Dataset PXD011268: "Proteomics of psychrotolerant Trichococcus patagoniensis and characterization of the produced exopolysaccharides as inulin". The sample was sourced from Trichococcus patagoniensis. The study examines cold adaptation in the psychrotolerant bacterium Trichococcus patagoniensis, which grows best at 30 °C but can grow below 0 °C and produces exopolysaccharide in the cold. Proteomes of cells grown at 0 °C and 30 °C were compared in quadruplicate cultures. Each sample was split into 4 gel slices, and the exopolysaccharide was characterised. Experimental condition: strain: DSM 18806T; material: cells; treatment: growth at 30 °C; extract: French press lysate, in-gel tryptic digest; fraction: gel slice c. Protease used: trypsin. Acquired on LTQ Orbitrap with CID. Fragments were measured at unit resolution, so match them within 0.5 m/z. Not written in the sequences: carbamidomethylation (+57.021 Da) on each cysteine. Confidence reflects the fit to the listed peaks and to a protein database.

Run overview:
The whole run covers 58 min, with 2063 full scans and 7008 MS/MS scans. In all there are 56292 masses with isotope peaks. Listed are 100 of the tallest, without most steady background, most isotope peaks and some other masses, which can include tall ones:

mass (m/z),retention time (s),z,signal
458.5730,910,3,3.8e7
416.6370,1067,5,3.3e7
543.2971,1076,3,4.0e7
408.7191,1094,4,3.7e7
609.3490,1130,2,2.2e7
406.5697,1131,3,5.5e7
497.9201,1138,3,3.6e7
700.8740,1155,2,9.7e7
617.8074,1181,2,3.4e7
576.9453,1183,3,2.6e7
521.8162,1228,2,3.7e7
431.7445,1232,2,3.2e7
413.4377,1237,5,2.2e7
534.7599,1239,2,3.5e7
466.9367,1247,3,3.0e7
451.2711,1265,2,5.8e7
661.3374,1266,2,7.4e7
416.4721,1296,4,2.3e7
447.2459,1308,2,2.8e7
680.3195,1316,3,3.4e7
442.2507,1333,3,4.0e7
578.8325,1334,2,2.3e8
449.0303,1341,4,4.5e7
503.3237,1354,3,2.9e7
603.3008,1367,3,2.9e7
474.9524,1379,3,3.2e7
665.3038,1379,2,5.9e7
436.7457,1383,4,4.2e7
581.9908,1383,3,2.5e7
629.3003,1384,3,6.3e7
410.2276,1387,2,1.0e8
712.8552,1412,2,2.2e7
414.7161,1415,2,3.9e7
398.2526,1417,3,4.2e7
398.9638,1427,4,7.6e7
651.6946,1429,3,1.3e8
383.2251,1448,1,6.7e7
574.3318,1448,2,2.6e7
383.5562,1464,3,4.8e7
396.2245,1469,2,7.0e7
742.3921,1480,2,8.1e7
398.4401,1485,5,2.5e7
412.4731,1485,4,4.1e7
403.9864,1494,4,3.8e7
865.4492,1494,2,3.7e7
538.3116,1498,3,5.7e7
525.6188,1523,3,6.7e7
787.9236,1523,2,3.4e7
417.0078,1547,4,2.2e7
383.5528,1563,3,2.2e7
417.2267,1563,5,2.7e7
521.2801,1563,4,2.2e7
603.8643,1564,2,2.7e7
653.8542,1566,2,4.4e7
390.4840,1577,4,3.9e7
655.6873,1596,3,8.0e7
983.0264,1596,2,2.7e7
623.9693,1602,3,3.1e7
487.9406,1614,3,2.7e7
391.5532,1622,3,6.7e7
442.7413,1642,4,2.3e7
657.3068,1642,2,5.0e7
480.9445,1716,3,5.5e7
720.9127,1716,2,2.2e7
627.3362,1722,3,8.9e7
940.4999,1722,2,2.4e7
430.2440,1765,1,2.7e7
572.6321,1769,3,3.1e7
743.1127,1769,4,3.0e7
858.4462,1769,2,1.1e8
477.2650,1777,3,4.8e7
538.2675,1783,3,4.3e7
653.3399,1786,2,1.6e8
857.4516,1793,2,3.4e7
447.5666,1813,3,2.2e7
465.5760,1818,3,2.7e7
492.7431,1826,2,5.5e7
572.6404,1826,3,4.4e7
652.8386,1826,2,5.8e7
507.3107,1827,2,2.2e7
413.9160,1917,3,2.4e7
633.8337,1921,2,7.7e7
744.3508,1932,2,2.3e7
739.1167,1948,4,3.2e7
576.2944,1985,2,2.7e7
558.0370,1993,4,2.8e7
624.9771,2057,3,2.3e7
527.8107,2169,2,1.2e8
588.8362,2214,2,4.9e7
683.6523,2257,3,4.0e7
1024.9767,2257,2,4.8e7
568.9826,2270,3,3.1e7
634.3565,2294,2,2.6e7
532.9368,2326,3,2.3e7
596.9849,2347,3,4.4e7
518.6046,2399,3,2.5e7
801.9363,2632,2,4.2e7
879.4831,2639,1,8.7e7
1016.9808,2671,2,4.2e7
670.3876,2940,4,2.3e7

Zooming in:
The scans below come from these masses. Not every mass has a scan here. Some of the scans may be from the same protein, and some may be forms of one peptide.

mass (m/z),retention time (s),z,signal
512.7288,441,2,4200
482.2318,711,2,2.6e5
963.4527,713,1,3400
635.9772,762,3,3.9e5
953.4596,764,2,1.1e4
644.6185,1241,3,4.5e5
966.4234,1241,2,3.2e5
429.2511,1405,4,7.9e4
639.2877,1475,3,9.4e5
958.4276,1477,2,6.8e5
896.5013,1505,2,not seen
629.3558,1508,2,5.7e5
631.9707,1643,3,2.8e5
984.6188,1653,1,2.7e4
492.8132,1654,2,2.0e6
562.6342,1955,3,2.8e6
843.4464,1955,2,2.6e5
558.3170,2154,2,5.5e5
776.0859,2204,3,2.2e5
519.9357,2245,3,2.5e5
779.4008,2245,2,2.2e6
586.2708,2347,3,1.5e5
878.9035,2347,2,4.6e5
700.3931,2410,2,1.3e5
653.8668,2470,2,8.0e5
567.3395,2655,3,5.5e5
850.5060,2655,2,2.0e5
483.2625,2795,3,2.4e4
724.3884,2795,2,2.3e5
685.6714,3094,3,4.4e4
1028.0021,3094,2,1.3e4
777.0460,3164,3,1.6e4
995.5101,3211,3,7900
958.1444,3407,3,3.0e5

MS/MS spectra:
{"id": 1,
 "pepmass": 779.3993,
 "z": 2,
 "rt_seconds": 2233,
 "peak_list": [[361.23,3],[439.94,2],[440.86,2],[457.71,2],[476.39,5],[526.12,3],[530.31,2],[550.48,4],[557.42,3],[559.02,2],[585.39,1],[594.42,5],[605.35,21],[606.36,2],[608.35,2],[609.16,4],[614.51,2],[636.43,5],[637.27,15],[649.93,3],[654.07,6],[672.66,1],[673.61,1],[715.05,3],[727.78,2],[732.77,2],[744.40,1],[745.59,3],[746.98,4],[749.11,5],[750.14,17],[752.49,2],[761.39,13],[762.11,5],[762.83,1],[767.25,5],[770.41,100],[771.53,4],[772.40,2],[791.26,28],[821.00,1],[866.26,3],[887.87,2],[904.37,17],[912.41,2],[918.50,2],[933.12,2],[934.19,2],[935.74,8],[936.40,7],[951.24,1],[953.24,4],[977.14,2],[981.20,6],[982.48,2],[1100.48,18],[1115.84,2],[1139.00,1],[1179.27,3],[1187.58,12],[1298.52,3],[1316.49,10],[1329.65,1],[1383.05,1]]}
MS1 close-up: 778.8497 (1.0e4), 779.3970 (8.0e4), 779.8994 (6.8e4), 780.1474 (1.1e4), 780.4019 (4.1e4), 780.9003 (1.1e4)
Peaks accounted for: y3 at 361.23, y4 at 476.39, y10²⁺ at 594.42, y5 at 605.35, y5 iso1 at 606.36, b6-H2O at 636.43, b6-NH3 at 637.27, b6 at 654.07, b7-NH3 at 750.14, b7 at 767.25, p-H2O²⁺ at 770.41, y6 at 791.26, y7 at 904.37, b8-NH3 at 936.40, b8 at 953.24, y9 at 1100.48, y10 at 1187.58, y11-H2O at 1298.52, y11 at 1316.49
Peptide: QIESPVLWEDSVR
P(correct): 99%
From: Malonyl CoA-acyl carrier protein transacylase (C8U37_10976, A0A2T5IKG3)

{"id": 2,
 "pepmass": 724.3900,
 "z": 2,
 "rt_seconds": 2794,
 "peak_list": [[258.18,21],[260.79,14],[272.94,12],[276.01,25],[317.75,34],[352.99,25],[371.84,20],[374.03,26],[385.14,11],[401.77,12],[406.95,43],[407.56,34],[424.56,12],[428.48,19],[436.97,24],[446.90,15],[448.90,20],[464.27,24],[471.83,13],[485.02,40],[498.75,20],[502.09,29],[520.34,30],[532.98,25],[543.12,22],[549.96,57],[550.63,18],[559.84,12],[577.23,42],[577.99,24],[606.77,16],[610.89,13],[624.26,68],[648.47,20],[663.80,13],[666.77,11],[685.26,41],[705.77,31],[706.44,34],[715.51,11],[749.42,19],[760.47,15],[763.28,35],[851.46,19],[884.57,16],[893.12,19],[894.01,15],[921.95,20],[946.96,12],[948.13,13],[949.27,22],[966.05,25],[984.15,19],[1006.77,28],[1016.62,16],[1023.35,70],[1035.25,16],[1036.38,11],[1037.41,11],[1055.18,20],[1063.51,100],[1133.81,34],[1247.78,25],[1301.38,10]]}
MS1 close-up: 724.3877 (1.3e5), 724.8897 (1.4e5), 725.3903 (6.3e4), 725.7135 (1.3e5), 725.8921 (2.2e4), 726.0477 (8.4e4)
Peaks accounted for: b4 at 385.14, y4 at 464.27, y5 at 577.23, y12²⁺ at 624.26, y6 at 648.47, b7 at 685.26, p-H2O²⁺ at 715.51, y7 at 763.28, y8 at 949.27, y10 at 1063.51, y12 at 1247.78
Peptide: TVLAGGWDALAFAR
P(correct): 99%
From: LytR family transcriptional attenuator (C8U37_102142, A0A2T5IQE7)

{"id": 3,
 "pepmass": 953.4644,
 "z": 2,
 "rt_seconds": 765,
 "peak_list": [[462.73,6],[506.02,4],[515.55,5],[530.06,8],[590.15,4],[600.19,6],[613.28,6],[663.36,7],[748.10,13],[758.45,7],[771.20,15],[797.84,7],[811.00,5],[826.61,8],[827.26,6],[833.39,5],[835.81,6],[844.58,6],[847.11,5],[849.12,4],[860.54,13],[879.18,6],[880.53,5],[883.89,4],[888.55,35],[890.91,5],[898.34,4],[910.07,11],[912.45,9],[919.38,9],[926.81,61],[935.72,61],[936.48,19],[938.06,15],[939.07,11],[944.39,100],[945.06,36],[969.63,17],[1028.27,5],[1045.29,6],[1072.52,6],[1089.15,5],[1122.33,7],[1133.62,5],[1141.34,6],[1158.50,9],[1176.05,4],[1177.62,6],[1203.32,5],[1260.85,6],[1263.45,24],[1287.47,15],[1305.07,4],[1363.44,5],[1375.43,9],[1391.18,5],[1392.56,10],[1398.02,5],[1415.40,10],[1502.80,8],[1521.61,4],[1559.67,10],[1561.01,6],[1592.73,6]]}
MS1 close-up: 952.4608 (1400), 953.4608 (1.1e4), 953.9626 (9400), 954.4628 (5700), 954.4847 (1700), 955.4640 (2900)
Peaks accounted for: b10²⁺ at 530.06, y7 at 748.10, y8 at 847.11, y16²⁺ at 860.54, p-H2O²⁺ at 944.39, y10-NH3 at 1072.52, b11-NH3 at 1141.34, b11 or y11-H2O at 1158.50, y12 at 1263.45, b12 at 1287.47, b13 at 1415.40, b15 at 1559.67
Peptide: EGKAEQSSQNVEKGSQSI
P(correct): 99%
From: Glycerol-3-phosphate dehydrogenase [NAD(P)+] (gpsA, A0A2T5IME9)

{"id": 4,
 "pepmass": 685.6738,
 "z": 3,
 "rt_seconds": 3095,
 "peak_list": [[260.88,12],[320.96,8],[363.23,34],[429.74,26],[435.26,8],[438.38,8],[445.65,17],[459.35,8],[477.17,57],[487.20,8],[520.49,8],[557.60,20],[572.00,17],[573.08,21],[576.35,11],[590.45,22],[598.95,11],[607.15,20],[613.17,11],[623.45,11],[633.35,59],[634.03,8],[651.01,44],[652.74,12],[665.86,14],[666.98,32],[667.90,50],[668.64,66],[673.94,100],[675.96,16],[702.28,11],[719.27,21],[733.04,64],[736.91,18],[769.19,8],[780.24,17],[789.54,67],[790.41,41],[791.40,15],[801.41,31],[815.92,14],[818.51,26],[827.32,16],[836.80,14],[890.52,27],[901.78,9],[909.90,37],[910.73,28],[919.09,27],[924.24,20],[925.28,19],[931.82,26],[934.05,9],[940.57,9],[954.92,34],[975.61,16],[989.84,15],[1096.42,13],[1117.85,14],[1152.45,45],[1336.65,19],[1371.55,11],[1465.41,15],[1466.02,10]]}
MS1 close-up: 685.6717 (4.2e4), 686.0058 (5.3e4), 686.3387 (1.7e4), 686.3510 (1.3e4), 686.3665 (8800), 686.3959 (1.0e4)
Peaks accounted for: y3 at 363.23, y4-H2O at 459.35, y4 at 477.17, y5 at 590.45, b11²⁺ at 633.35, b12²⁺ at 668.64, y6-NH3 at 702.28, y6 at 719.27, b13²⁺ at 733.04, y13-H2O²⁺ at 736.91, b14²⁺ at 789.54, b16²⁺ at 890.52, y16²⁺ at 919.09, b8 at 924.24, b10 at 1152.45, b12 at 1336.65
Peptide: AFFAQTEEEVLAELNSTR
P(correct): 99%
From: P-type Ca(2+) transporter (C8U37_10563, A0A2T5IMW7)

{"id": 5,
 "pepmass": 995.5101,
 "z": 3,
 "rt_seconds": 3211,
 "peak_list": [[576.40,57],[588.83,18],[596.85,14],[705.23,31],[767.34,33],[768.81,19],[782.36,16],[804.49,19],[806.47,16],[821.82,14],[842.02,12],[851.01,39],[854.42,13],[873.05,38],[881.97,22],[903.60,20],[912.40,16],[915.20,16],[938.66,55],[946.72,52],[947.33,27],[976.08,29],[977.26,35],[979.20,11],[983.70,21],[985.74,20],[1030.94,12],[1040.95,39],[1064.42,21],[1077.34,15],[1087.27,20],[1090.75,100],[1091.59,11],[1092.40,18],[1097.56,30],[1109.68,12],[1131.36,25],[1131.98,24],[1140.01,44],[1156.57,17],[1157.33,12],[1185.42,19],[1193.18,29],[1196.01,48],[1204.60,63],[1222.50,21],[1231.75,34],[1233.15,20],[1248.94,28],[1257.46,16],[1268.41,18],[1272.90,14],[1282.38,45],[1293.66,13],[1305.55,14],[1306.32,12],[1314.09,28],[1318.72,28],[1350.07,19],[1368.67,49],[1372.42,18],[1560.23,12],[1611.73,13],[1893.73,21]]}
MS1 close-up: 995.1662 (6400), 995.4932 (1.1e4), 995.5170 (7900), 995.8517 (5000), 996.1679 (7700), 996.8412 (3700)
Peaks accounted for: y6 at 576.40, b12²⁺ at 596.85, y7 at 705.23, b15²⁺ at 767.34, y15²⁺ at 782.36, y8 at 804.49, y9 at 903.60, b28³⁺ or b18²⁺ at 946.72, b20²⁺ at 1040.95, b21²⁺ at 1090.75, b22²⁺ at 1140.01, b23²⁺ at 1204.60, y12 at 1222.50, b24²⁺ at 1233.15, y24²⁺ at 1257.46, b25²⁺ at 1282.38, a13 at 1293.66, y25²⁺ at 1314.09, b27²⁺ at 1368.67
Peptide: AGDLIGKGHDLDEVLNNMGMVVEGVATTK picked at isotope +1
P(correct): 99%
From: Glycerol-3-phosphate dehydrogenase [NAD(P)+] (gpsA, A0A2T5IME9)

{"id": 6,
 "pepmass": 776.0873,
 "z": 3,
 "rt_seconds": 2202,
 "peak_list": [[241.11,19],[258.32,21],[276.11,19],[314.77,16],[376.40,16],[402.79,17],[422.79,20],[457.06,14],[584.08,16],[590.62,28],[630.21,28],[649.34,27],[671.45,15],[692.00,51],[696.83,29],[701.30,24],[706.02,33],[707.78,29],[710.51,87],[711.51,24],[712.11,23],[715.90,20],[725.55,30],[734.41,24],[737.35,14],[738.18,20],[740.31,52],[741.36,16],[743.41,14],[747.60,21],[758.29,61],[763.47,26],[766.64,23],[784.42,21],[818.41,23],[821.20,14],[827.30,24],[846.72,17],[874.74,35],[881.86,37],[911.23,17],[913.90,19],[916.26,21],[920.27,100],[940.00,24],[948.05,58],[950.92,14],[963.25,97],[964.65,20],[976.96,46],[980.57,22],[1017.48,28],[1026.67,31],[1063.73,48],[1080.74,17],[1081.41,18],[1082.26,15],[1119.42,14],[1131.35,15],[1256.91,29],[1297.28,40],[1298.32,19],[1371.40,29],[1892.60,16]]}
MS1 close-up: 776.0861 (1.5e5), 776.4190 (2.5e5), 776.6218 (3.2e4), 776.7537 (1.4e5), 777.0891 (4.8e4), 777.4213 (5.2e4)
Peaks accounted for: b12²⁺ at 649.34, b13-H2O²⁺ at 696.83, b13²⁺ at 706.02, b7-H2O at 710.51, b7-H2O iso1 at 711.51, y13-H2O²⁺ at 734.41, y13²⁺ or y20³⁺ at 743.41, b14²⁺ at 763.47, y7-NH3 at 784.42, b15-H2O²⁺ at 818.41, b15²⁺ at 827.30, y8 at 916.26, b18²⁺ at 976.96, b19-H2O²⁺ at 1017.48, b19²⁺ at 1026.67, y19²⁺ at 1063.73
Peptide: VTAQLNTLHYGVIDQIEGVQK
P(correct): 90%
From: Amino acid ABC transporter substrate-binding protein (PAAT family) (C8U37_101212, A0A2T5IRC8)

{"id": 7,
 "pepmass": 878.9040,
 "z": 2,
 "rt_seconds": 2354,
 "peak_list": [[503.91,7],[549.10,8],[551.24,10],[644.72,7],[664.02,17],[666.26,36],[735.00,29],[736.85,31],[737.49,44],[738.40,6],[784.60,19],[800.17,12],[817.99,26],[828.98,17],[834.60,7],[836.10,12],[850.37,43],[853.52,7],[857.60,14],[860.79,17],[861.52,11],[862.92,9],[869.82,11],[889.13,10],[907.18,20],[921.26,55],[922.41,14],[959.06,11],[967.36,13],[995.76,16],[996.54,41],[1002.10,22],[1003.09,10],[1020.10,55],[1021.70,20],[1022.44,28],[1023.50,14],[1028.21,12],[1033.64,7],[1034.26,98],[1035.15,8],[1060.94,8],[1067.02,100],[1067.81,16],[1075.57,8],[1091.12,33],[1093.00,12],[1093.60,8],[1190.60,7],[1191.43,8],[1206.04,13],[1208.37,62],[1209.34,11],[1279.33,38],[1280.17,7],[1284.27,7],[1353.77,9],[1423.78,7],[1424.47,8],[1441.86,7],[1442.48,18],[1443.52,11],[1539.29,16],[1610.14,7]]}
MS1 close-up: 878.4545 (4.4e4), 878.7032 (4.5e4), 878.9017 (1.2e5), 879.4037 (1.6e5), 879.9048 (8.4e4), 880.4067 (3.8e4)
Peaks accounted for: b6 at 549.10, y5 at 551.24, b7 at 664.02, y6 at 666.26, b8 at 735.00, y7 at 737.49, y7 iso1 at 738.40, b9-H2O at 817.99, b9 at 836.10, y8 at 850.37, p-H2O²⁺ at 869.82, b10-H2O at 889.13, b10 at 907.18, y9 at 921.26, y9 iso1 at 922.41, b11 at 1020.10, y10 at 1022.44, y10 iso1 at 1023.50, b12 at 1091.12, y11 at 1093.60, y12-NH3 at 1191.43, y12 at 1208.37, y12 iso1 at 1209.34, y13 at 1279.33, y13 iso1 at 1280.17, y14 at 1442.48, y14 iso1 at 1443.52, b16 at 1539.29
Peptide: ADGAYADATALADFADAK
P(correct): 99%
From: Amino acid ABC transporter substrate-binding protein (PAAT family) (C8U37_101212, A0A2T5IRC8)

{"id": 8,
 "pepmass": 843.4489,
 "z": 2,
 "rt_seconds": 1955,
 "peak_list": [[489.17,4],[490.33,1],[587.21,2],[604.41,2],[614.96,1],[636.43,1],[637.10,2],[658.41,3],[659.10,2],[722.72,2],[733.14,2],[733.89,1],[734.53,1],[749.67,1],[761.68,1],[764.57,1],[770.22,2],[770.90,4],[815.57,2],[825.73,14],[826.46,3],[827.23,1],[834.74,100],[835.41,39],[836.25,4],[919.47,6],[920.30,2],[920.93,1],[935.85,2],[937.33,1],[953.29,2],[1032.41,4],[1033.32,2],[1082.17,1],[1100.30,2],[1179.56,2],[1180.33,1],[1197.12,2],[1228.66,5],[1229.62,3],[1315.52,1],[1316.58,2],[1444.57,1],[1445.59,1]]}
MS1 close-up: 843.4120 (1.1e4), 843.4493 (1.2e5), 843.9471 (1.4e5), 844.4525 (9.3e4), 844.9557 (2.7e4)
Against scan 1, the neutral mass is about 128.10 Da heavier. Moved by the same mass: scan 1's y3 to 489.17 (y4 here), y4 to 604.41 (y5 here), y6 to 919.47 (y7 here), y7 to 1032.41 (y8 here), y9 to 1228.66 (y10 here).
Peaks accounted for: y4 at 489.17, y4 iso1 at 490.33, y5 at 604.41, b6-NH3 at 637.10, y11²⁺ at 658.41, y12²⁺ at 722.72, p-H2O²⁺ at 834.74, p-NH3²⁺ at 835.41, y7 at 919.47, y7 iso1 at 920.30, y8 at 1032.41, y8 iso1 at 1033.32, y10 at 1228.66, y10 iso1 at 1229.62
Peptide: QIESPVLWEDSVRK
P(correct): 99%
From: Malonyl CoA-acyl carrier protein transacylase (C8U37_10976, A0A2T5IKG3)

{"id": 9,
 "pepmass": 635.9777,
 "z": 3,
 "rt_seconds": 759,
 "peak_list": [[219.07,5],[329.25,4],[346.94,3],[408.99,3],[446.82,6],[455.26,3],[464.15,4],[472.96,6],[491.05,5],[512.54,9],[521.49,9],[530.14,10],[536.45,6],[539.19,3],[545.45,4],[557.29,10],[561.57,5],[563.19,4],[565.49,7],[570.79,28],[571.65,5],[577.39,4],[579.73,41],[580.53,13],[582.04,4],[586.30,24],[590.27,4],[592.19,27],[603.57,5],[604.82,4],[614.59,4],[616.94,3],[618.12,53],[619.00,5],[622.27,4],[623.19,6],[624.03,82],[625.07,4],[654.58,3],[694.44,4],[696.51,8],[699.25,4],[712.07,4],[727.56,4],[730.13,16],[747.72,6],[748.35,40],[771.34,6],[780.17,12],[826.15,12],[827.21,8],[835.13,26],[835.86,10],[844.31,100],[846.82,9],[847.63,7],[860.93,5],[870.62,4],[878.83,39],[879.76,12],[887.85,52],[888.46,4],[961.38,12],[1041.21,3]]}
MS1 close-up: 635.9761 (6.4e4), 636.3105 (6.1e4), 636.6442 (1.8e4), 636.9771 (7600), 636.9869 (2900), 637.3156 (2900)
Peaks accounted for: y2 at 219.07, y5 at 491.05, b10-H2O²⁺ or b10-NH3²⁺ at 521.49, b10²⁺ at 530.14, y10²⁺ at 545.45, b11-H2O²⁺ at 570.79, b11²⁺ at 579.73, y13²⁺ at 696.51, b7 at 730.13, y7 at 748.35, b15²⁺ at 780.17, b16-NH3²⁺ or b16-H2O²⁺ at 835.86, b16²⁺ at 844.31, b17-H2O²⁺ at 878.83, b17²⁺ at 887.85, y9 at 961.38
Peptide: EGKAEQSSQNVEKGSQSI
P(correct): 99%
From: Glycerol-3-phosphate dehydrogenase [NAD(P)+] (gpsA, A0A2T5IME9)

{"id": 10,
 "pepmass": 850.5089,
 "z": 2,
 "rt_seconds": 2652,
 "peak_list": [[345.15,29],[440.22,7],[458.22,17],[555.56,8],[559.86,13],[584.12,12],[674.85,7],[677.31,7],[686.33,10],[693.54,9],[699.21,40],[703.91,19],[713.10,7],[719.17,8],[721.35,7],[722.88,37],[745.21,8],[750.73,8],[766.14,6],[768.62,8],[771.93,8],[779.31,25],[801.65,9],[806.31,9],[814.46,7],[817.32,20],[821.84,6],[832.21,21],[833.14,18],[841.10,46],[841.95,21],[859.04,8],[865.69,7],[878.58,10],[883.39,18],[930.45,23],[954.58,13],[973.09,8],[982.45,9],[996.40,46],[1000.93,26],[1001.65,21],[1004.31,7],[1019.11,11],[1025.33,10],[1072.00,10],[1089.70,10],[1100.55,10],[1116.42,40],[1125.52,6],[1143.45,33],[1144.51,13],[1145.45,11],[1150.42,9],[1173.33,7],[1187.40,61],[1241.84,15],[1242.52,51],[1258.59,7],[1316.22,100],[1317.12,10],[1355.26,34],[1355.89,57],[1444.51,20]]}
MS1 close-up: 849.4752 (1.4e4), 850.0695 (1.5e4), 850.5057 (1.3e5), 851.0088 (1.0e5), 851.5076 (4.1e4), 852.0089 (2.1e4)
Peaks accounted for: y3 at 345.15, y4-H2O at 440.22, y4 at 458.22, b6 at 584.12, y6-H2O at 686.33, b7 at 699.21, y13²⁺ at 722.88, y14²⁺ at 779.31, y7 at 817.32, p-H2O²⁺ at 841.10, b9 at 883.39, y8 at 930.45, b10 at 996.40, y9 at 1001.65, y10 at 1116.42, b11-H2O at 1125.52, b11 at 1143.45, b11 iso1 at 1144.51, y11 at 1187.40, b12 at 1242.52, y13 at 1444.51
Peptide: AAIKEADALLFVLPTK
P(correct): 99%
From: Glycerol-3-phosphate dehydrogenase [NAD(P)+] (gpsA, A0A2T5IME9)

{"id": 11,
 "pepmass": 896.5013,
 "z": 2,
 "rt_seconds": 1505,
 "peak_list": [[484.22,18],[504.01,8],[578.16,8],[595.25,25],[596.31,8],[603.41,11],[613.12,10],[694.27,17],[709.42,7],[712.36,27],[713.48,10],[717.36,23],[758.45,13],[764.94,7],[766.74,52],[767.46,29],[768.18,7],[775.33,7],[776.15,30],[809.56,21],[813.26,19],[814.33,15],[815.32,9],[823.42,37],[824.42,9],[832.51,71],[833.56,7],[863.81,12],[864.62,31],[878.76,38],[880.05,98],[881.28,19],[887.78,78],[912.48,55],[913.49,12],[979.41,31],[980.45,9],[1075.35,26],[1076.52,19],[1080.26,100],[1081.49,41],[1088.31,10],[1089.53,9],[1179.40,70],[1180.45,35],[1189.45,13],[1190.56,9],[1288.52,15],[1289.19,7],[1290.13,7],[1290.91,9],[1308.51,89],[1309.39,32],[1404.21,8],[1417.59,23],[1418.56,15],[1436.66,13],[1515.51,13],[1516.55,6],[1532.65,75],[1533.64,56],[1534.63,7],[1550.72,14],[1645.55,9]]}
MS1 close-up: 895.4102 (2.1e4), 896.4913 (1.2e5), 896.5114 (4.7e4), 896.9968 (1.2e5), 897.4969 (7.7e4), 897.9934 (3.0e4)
Peaks accounted for: b4 at 484.22, y4 at 504.01, b5-H2O at 595.25, y5 at 603.41, b5 at 613.12, b6-H2O at 694.27, b12²⁺ at 709.42, b6 at 712.36, b6 iso1 at 713.48, y6 at 717.36, b13²⁺ or y13-H2O²⁺ at 766.74, y13²⁺ at 776.15, b7 at 813.26, b14²⁺ or y14-H2O²⁺ at 823.42, y14²⁺ at 832.51, y7 at 880.05, p-H2O²⁺ at 887.78, b8 at 912.48, b8 iso1 at 913.49, y8 at 979.41, y8 iso1 at 980.45, b9 at 1075.35, b9 iso1 at 1076.52, y9 at 1080.26, y10 at 1179.40, y10 iso1 at 1180.45, b10 at 1189.45, b10 iso1 at 1190.56, b11 at 1288.52, y11 at 1308.51, y11 iso1 at 1309.39, b12 at 1417.59, b12 iso1 at 1418.56, y12 at 1436.66, b13-NH3 at 1515.51, b13-NH3 iso1 at 1516.55, b13 at 1532.65, b13 iso1 at 1533.64, y13 at 1550.72, b14 at 1645.55
Peptide: KINKEVTVYNVEDLK
P(correct): 99%
From: Malonyl CoA-acyl carrier protein transacylase (C8U37_10976, A0A2T5IKG3)

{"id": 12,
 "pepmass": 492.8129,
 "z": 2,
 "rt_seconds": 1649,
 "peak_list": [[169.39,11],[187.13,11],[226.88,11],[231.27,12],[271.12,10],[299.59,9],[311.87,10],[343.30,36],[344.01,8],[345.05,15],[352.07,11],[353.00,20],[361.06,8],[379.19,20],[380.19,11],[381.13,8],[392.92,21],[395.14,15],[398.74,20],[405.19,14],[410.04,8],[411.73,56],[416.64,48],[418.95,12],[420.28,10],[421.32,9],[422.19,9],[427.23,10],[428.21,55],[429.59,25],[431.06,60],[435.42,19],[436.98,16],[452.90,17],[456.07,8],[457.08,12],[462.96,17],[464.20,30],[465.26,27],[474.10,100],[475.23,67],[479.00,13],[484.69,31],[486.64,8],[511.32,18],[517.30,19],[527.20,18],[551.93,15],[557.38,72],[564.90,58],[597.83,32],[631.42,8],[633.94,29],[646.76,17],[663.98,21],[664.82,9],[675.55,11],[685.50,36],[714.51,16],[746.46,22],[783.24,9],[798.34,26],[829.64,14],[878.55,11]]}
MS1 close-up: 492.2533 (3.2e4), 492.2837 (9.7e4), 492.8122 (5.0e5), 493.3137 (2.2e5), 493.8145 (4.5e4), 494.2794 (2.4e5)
Peaks accounted for: b2 at 187.13, y6²⁺ at 343.30, b4-H2O at 410.04, b4 at 428.21, y8²⁺ at 435.42, p-NH3²⁺ at 484.69, y5 at 557.38, y6 at 685.50, y7 at 798.34
Peptide: DAIKGLLVR
P(correct): 95%
From: Malonyl CoA-acyl carrier protein transacylase (C8U37_10976, A0A2T5IKG3)

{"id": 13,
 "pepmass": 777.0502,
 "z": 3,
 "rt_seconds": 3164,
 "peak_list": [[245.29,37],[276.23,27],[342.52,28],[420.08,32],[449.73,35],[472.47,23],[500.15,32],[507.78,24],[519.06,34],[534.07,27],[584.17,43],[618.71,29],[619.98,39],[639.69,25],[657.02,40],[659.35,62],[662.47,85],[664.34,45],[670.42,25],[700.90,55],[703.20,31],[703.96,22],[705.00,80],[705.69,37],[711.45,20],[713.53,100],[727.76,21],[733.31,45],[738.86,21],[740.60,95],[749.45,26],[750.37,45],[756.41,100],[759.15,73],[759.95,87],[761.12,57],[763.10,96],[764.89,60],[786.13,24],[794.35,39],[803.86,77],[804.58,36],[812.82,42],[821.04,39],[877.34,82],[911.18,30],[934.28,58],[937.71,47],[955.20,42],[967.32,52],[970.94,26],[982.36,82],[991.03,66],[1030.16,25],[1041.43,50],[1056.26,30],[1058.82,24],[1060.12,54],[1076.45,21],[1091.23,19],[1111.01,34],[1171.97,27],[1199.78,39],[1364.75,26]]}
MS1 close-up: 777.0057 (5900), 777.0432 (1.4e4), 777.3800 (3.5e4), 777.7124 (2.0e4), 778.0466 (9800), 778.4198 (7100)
Peaks accounted for: y4 at 420.08, b11²⁺ at 619.98, b12-H2O²⁺ or b12-NH3²⁺ at 639.69, y8 at 804.58, b15²⁺ at 812.82, b16²⁺ at 877.34, b19²⁺ at 991.03, b20²⁺ at 1041.43
Peptide: GHDLDEVLNNMGMVVEGVATTK
P(correct): 90%
From: Glycerol-3-phosphate dehydrogenase [NAD(P)+] (gpsA, A0A2T5IME9)

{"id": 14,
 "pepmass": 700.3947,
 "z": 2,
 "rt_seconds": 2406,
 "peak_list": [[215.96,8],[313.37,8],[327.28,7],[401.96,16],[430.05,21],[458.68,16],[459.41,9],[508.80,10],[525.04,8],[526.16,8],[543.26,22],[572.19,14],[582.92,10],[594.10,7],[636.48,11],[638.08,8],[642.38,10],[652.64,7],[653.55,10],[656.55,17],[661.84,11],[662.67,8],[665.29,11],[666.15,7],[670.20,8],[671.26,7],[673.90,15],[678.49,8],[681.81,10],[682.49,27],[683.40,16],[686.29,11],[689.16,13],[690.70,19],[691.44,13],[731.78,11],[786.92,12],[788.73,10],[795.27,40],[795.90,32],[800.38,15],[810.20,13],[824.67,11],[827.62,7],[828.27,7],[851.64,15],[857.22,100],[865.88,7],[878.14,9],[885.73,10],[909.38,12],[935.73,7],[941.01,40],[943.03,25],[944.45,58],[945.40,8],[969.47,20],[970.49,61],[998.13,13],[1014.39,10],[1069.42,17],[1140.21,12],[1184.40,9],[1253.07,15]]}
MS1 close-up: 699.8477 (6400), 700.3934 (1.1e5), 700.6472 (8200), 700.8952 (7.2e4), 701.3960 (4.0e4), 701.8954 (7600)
Peaks accounted for: b2 at 215.96, y4 or a4 at 401.96, b4 at 430.05, b5-H2O at 525.04, b5-NH3 at 526.16, b5 at 543.26, y6 at 572.19, p-H2O²⁺ at 691.44, y8 at 800.38, b8-H2O at 810.20, b8 at 828.27, y9 at 857.22, y10 at 970.49, b11 or y11 at 1069.42, y12 at 1184.40
Peptide: NTDVIGVELGAALK
P(correct): 99%
From: Glycerol-3-phosphate dehydrogenase [NAD(P)+] (gpsA, A0A2T5IME9)

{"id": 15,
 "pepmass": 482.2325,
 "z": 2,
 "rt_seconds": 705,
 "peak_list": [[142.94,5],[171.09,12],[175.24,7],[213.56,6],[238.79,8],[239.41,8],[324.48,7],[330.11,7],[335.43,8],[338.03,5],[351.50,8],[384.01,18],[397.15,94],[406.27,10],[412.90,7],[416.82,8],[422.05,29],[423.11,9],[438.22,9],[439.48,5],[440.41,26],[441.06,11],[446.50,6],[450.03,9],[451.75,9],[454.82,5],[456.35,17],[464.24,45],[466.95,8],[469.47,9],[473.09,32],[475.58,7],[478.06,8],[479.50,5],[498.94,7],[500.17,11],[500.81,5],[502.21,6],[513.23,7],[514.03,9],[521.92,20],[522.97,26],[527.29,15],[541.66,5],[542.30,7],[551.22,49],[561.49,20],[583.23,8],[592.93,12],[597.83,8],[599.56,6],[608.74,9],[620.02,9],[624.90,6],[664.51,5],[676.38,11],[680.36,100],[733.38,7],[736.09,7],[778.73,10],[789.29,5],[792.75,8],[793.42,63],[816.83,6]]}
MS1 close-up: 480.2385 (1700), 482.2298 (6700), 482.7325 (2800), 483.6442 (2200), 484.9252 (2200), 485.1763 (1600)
Peaks accounted for: b2 at 171.09, y1 at 175.24, y6²⁺ at 397.15, y3 at 422.05, y3 iso1 at 423.11, p-H2O²⁺ at 473.09, b5 at 542.30, y4 at 551.22, y5 at 680.36, b7 at 789.29, y6 at 793.42
Peptide: AVIEESCR
P(correct): 99%
From: Malonyl CoA-acyl carrier protein transacylase (C8U37_10976, A0A2T5IKG3)

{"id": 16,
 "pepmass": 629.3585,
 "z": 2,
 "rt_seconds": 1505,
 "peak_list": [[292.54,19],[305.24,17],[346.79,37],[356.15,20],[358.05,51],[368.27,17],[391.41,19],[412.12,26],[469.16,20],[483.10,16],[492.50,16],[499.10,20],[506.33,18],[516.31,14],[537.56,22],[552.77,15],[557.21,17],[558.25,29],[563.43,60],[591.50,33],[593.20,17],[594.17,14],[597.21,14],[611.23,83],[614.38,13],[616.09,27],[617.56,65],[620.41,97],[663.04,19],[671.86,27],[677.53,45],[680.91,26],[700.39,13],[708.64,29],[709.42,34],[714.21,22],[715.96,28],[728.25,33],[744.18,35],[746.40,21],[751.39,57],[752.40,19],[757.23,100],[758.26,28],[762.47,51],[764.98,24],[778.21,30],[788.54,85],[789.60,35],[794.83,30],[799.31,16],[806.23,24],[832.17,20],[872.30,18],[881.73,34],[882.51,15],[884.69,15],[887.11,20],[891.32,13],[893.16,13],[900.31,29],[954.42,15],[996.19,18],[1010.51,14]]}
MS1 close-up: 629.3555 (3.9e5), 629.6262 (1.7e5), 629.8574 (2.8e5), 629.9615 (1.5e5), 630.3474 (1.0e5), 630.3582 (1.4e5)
Peaks accounted for: y3 at 358.05, y5 at 558.25, p-H2O²⁺ at 620.41, b7 at 700.39, y7 at 728.25, b9 at 900.31, y9 at 954.42
Peptide: SDTIIVATVNPK
P(correct): 80%
Lower-ranked matches: anything else 20%
From: LytR family transcriptional attenuator (C8U37_102142, A0A2T5IQE7), if the peptide is right

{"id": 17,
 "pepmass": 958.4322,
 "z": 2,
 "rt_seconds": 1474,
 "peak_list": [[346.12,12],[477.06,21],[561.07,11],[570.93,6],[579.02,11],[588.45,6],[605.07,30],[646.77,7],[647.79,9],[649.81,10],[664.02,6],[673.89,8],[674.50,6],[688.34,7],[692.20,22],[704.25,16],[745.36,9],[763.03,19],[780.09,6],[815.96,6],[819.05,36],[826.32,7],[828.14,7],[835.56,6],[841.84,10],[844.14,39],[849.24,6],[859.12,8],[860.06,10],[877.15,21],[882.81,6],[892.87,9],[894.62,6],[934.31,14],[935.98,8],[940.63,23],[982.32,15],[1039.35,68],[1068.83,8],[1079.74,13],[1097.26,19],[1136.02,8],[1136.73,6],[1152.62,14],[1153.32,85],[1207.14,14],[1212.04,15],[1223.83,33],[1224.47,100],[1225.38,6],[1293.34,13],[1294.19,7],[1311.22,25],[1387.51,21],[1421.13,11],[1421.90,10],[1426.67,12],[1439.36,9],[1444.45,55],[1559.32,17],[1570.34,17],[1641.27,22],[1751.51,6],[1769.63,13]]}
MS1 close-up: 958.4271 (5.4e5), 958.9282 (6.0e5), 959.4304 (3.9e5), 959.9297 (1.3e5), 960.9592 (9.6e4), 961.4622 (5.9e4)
Peaks accounted for: y3 at 346.12, y4 at 477.06, y5 at 605.07, a7 at 664.02, b7-H2O at 673.89, b7 at 692.20, y6 at 704.25, b8 at 763.03, y14²⁺ at 780.09, y15²⁺ at 815.96, y7 at 819.05, y16²⁺ at 844.14, a9 at 849.24, b9-H2O at 859.12, b9-NH3 at 860.06, b9 at 877.15, y17-H2O²⁺ at 892.87, b10 at 934.31, y8 at 982.32, y9 at 1039.35, b11 at 1097.26, y10 at 1153.32, b12 at 1212.04, y11 at 1224.47, y11 iso1 at 1225.38, b13-H2O at 1293.34, b13 at 1311.22, y12 at 1387.51, b14 at 1439.36, y13 at 1444.45, y14 at 1559.32, b15 at 1570.34, b16 at 1641.27, b17-H2O at 1751.51, b17 at 1769.63
Peptide: IDGADGYANGYDVQMAQK
P(correct): 99%
From: Amino acid ABC transporter substrate-binding protein (PAAT family) (C8U37_101212, A0A2T5IRC8)

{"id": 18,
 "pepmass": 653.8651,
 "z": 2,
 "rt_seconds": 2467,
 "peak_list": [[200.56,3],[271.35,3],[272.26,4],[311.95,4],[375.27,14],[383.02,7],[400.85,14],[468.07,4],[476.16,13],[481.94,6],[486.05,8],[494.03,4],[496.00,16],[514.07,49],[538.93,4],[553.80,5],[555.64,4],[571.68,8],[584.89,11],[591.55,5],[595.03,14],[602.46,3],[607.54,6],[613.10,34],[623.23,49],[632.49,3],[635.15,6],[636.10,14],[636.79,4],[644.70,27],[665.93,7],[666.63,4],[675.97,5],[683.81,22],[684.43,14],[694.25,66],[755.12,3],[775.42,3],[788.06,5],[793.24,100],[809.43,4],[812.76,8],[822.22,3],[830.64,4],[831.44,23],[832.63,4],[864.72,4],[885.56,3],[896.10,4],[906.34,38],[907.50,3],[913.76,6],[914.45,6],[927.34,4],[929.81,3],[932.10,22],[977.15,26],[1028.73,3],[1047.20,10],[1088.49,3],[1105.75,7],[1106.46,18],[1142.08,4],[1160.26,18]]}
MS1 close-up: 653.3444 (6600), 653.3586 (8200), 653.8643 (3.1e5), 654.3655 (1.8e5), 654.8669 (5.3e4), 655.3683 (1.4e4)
Peaks accounted for: b3-H2O at 311.95, y3 at 375.27, b4-H2O at 383.02, b4 at 400.85, y4 at 476.16, a5 at 486.05, b5-H2O at 496.00, b5 at 514.07, y10²⁺ at 553.80, b6-H2O at 595.03, b6 at 613.10, y5 at 623.23, p-H2O²⁺ at 644.70, b7 at 684.43, y6 at 694.25, y7 at 793.24, b8 at 831.44, b8 iso1 at 832.63, y8 at 906.34, y8 iso1 at 907.50, b9-H2O at 914.45, b9 at 932.10, y9 at 977.15, b10 at 1047.20, y10-H2O at 1088.49, y10 at 1106.46, b11 at 1160.26
Peptide: LSEAIVAFTDLK
P(correct): 99%
From: Glycerol-3-phosphate dehydrogenase [NAD(P)+] (gpsA, A0A2T5IME9)

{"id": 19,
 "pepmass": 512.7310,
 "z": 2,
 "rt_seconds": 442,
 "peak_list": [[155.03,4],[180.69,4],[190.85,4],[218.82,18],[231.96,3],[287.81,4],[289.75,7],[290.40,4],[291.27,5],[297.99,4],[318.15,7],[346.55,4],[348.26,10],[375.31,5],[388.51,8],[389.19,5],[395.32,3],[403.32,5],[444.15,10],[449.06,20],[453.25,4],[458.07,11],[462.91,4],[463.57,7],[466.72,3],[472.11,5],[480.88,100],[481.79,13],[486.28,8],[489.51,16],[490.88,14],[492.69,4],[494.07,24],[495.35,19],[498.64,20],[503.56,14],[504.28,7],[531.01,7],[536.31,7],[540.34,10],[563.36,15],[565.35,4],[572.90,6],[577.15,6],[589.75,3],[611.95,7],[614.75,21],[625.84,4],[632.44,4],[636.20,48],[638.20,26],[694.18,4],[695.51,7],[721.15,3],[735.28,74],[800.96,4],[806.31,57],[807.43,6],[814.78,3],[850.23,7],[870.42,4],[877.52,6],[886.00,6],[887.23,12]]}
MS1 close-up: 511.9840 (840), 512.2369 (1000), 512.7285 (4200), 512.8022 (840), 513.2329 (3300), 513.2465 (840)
Peaks accounted for: b2 at 218.82, y3 at 375.31, b4 at 389.19, y4-NH3 at 472.11, p-H2O²⁺ at 503.56, b5 at 536.31, y5 at 636.20, b7 at 721.15, y6 at 735.28, y7 at 806.31, y7 iso1 at 807.43, b8 at 850.23
Peptide: M(+15.99)AAVM(+15.99)NAER
P(correct): 99%
From: Malonyl CoA-acyl carrier protein transacylase (C8U37_10976, A0A2T5IKG3)

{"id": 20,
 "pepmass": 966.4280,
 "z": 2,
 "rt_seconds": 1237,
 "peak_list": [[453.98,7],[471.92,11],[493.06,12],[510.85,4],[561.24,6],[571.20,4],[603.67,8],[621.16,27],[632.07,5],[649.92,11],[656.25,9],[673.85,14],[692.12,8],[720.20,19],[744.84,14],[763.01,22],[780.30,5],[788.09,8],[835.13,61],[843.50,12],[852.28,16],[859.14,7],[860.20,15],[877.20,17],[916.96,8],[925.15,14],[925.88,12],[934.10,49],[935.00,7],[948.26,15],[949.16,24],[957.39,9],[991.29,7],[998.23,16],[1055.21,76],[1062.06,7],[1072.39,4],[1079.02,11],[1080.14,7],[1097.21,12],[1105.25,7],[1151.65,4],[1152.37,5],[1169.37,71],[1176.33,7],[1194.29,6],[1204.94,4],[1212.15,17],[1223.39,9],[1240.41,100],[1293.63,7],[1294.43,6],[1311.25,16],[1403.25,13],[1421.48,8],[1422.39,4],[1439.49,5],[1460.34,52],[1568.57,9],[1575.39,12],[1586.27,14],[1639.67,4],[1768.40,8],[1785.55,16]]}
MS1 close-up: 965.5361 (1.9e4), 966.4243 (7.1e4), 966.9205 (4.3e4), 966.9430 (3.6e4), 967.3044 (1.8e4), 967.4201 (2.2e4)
Against scan 17, this peptide measures about 15.99 Da heavier. The peaks in common include that scan's b7, b8, b9, b10, b11, b12, b13 and b14. Moved by the same mass: scan 17's b15 to 1586.27, b17 to 1785.55, y4 to 493.06, y5 to 621.16, y6 to 720.20.
Peaks accounted for: b5-H2O at 453.98, b5 at 471.92, y4 at 493.06, b6-H2O at 510.85, y5 at 621.16, b7-H2O at 673.85, b7 at 692.12, y6 at 720.20, b8 at 763.01, y14²⁺ at 788.09, y7 at 835.13, y16²⁺ at 852.28, b9-H2O at 859.14, b9-NH3 at 860.20, b9 at 877.20, b10-NH3 at 916.96, b10 at 934.10, b10 iso1 at 935.00, p-H2O²⁺ at 957.39, y8 at 998.23, y9 at 1055.21, b11 at 1097.21, y10-NH3 at 1152.37, y10 at 1169.37, b12-H2O at 1194.29, b12 at 1212.15, y11-NH3 at 1223.39, y11 at 1240.41, b13 at 1311.25, y12 at 1403.25, b14-H2O at 1421.48, b14 at 1439.49, y13 at 1460.34, b15-H2O at 1568.57, y14 at 1575.39, b15 at 1586.27, b17-NH3 at 1768.40, b17 at 1785.55
Peptide: IDGADGYANGYDVQM(+15.99)AQK
P(correct): 99%
From: Amino acid ABC transporter substrate-binding protein (PAAT family) (C8U37_101212, A0A2T5IRC8)

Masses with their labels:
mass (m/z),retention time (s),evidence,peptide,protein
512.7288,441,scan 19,M(+15.99)AAVM(+15.99)NAER,Malonyl CoA-acyl carrier protein transacylase (A0A2T5IKG3)
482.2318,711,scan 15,AVIEESCR,Malonyl CoA-acyl carrier protein transacylase (A0A2T5IKG3)
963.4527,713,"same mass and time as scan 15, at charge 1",AVIEESCR,Malonyl CoA-acyl carrier protein transacylase (A0A2T5IKG3)
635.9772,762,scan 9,EGKAEQSSQNVEKGSQSI,gpsA
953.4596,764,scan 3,EGKAEQSSQNVEKGSQSI,gpsA
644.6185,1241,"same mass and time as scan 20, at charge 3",IDGADGYANGYDVQM(+15.99)AQK,Amino acid ABC transporter substrate-binding protein (PAAT family) (A0A2T5IRC8)
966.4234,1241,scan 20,IDGADGYANGYDVQM(+15.99)AQK,Amino acid ABC transporter substrate-binding protein (PAAT family) (A0A2T5IRC8)
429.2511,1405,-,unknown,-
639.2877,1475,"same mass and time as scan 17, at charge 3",IDGADGYANGYDVQMAQK,Amino acid ABC transporter substrate-binding protein (PAAT family) (A0A2T5IRC8)
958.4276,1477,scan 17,IDGADGYANGYDVQMAQK,Amino acid ABC transporter substrate-binding protein (PAAT family) (A0A2T5IRC8)
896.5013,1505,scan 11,KINKEVTVYNVEDLK,Malonyl CoA-acyl carrier protein transacylase (A0A2T5IKG3)
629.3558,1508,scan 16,SDTIIVATVNPK (uncertain),"LytR family transcriptional attenuator (A0A2T5IQE7), if the peptide is right"
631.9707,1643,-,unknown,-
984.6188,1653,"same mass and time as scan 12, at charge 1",DAIKGLLVR,Malonyl CoA-acyl carrier protein transacylase (A0A2T5IKG3)
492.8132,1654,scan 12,DAIKGLLVR,Malonyl CoA-acyl carrier protein transacylase (A0A2T5IKG3)
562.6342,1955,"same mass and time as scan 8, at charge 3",QIESPVLWEDSVRK,Malonyl CoA-acyl carrier protein transacylase (A0A2T5IKG3)
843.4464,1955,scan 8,QIESPVLWEDSVRK,Malonyl CoA-acyl carrier protein transacylase (A0A2T5IKG3)
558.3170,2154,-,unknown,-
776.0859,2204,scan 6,VTAQLNTLHYGVIDQIEGVQK,Amino acid ABC transporter substrate-binding protein (PAAT family) (A0A2T5IRC8)
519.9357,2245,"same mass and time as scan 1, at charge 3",QIESPVLWEDSVR,Malonyl CoA-acyl carrier protein transacylase (A0A2T5IKG3)
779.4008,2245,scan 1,QIESPVLWEDSVR,Malonyl CoA-acyl carrier protein transacylase (A0A2T5IKG3)
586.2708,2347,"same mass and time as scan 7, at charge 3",ADGAYADATALADFADAK,Amino acid ABC transporter substrate-binding protein (PAAT family) (A0A2T5IRC8)
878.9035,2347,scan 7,ADGAYADATALADFADAK,Amino acid ABC transporter substrate-binding protein (PAAT family) (A0A2T5IRC8)
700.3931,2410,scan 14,NTDVIGVELGAALK,gpsA
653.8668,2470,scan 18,LSEAIVAFTDLK,gpsA
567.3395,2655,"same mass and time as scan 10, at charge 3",AAIKEADALLFVLPTK,gpsA
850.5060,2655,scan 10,AAIKEADALLFVLPTK,gpsA
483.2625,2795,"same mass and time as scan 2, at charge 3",TVLAGGWDALAFAR,LytR family transcriptional attenuator (A0A2T5IQE7)
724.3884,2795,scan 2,TVLAGGWDALAFAR,LytR family transcriptional attenuator (A0A2T5IQE7)
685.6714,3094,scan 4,AFFAQTEEEVLAELNSTR,P-type Ca(2+) transporter (A0A2T5IMW7)
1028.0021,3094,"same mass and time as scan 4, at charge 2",AFFAQTEEEVLAELNSTR,P-type Ca(2+) transporter (A0A2T5IMW7)
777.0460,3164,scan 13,GHDLDEVLNNMGMVVEGVATTK,gpsA
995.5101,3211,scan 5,AGDLIGKGHDLDEVLNNMGMVVEGVATTK picked at isotope +1,gpsA
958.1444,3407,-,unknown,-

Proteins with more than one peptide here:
- Scans 1, 8, 11, 12, 15 and 19: 6 peptides of Malonyl CoA-acyl carrier protein transacylase (C8U37_10976, A0A2T5IKG3). These scans cover residues 129-145, 237-259 and 283-297 of its 308 residues.
- Scans 3, 5, 9, 10, 13, 14 and 18: 6 peptides of Glycerol-3-phosphate dehydrogenase [NAD(P)+] (gpsA, A0A2T5IME9). These scans cover residues 56-83, 182-195, 263-291 and 331-348 of its 348 residues.
- Scans 6, 7, 17 and 20: 3 peptides of Amino acid ABC transporter substrate-binding protein (PAAT family) (C8U37_101212, A0A2T5IRC8). These scans cover residues 67-84 and 146-184 of its 284 residues.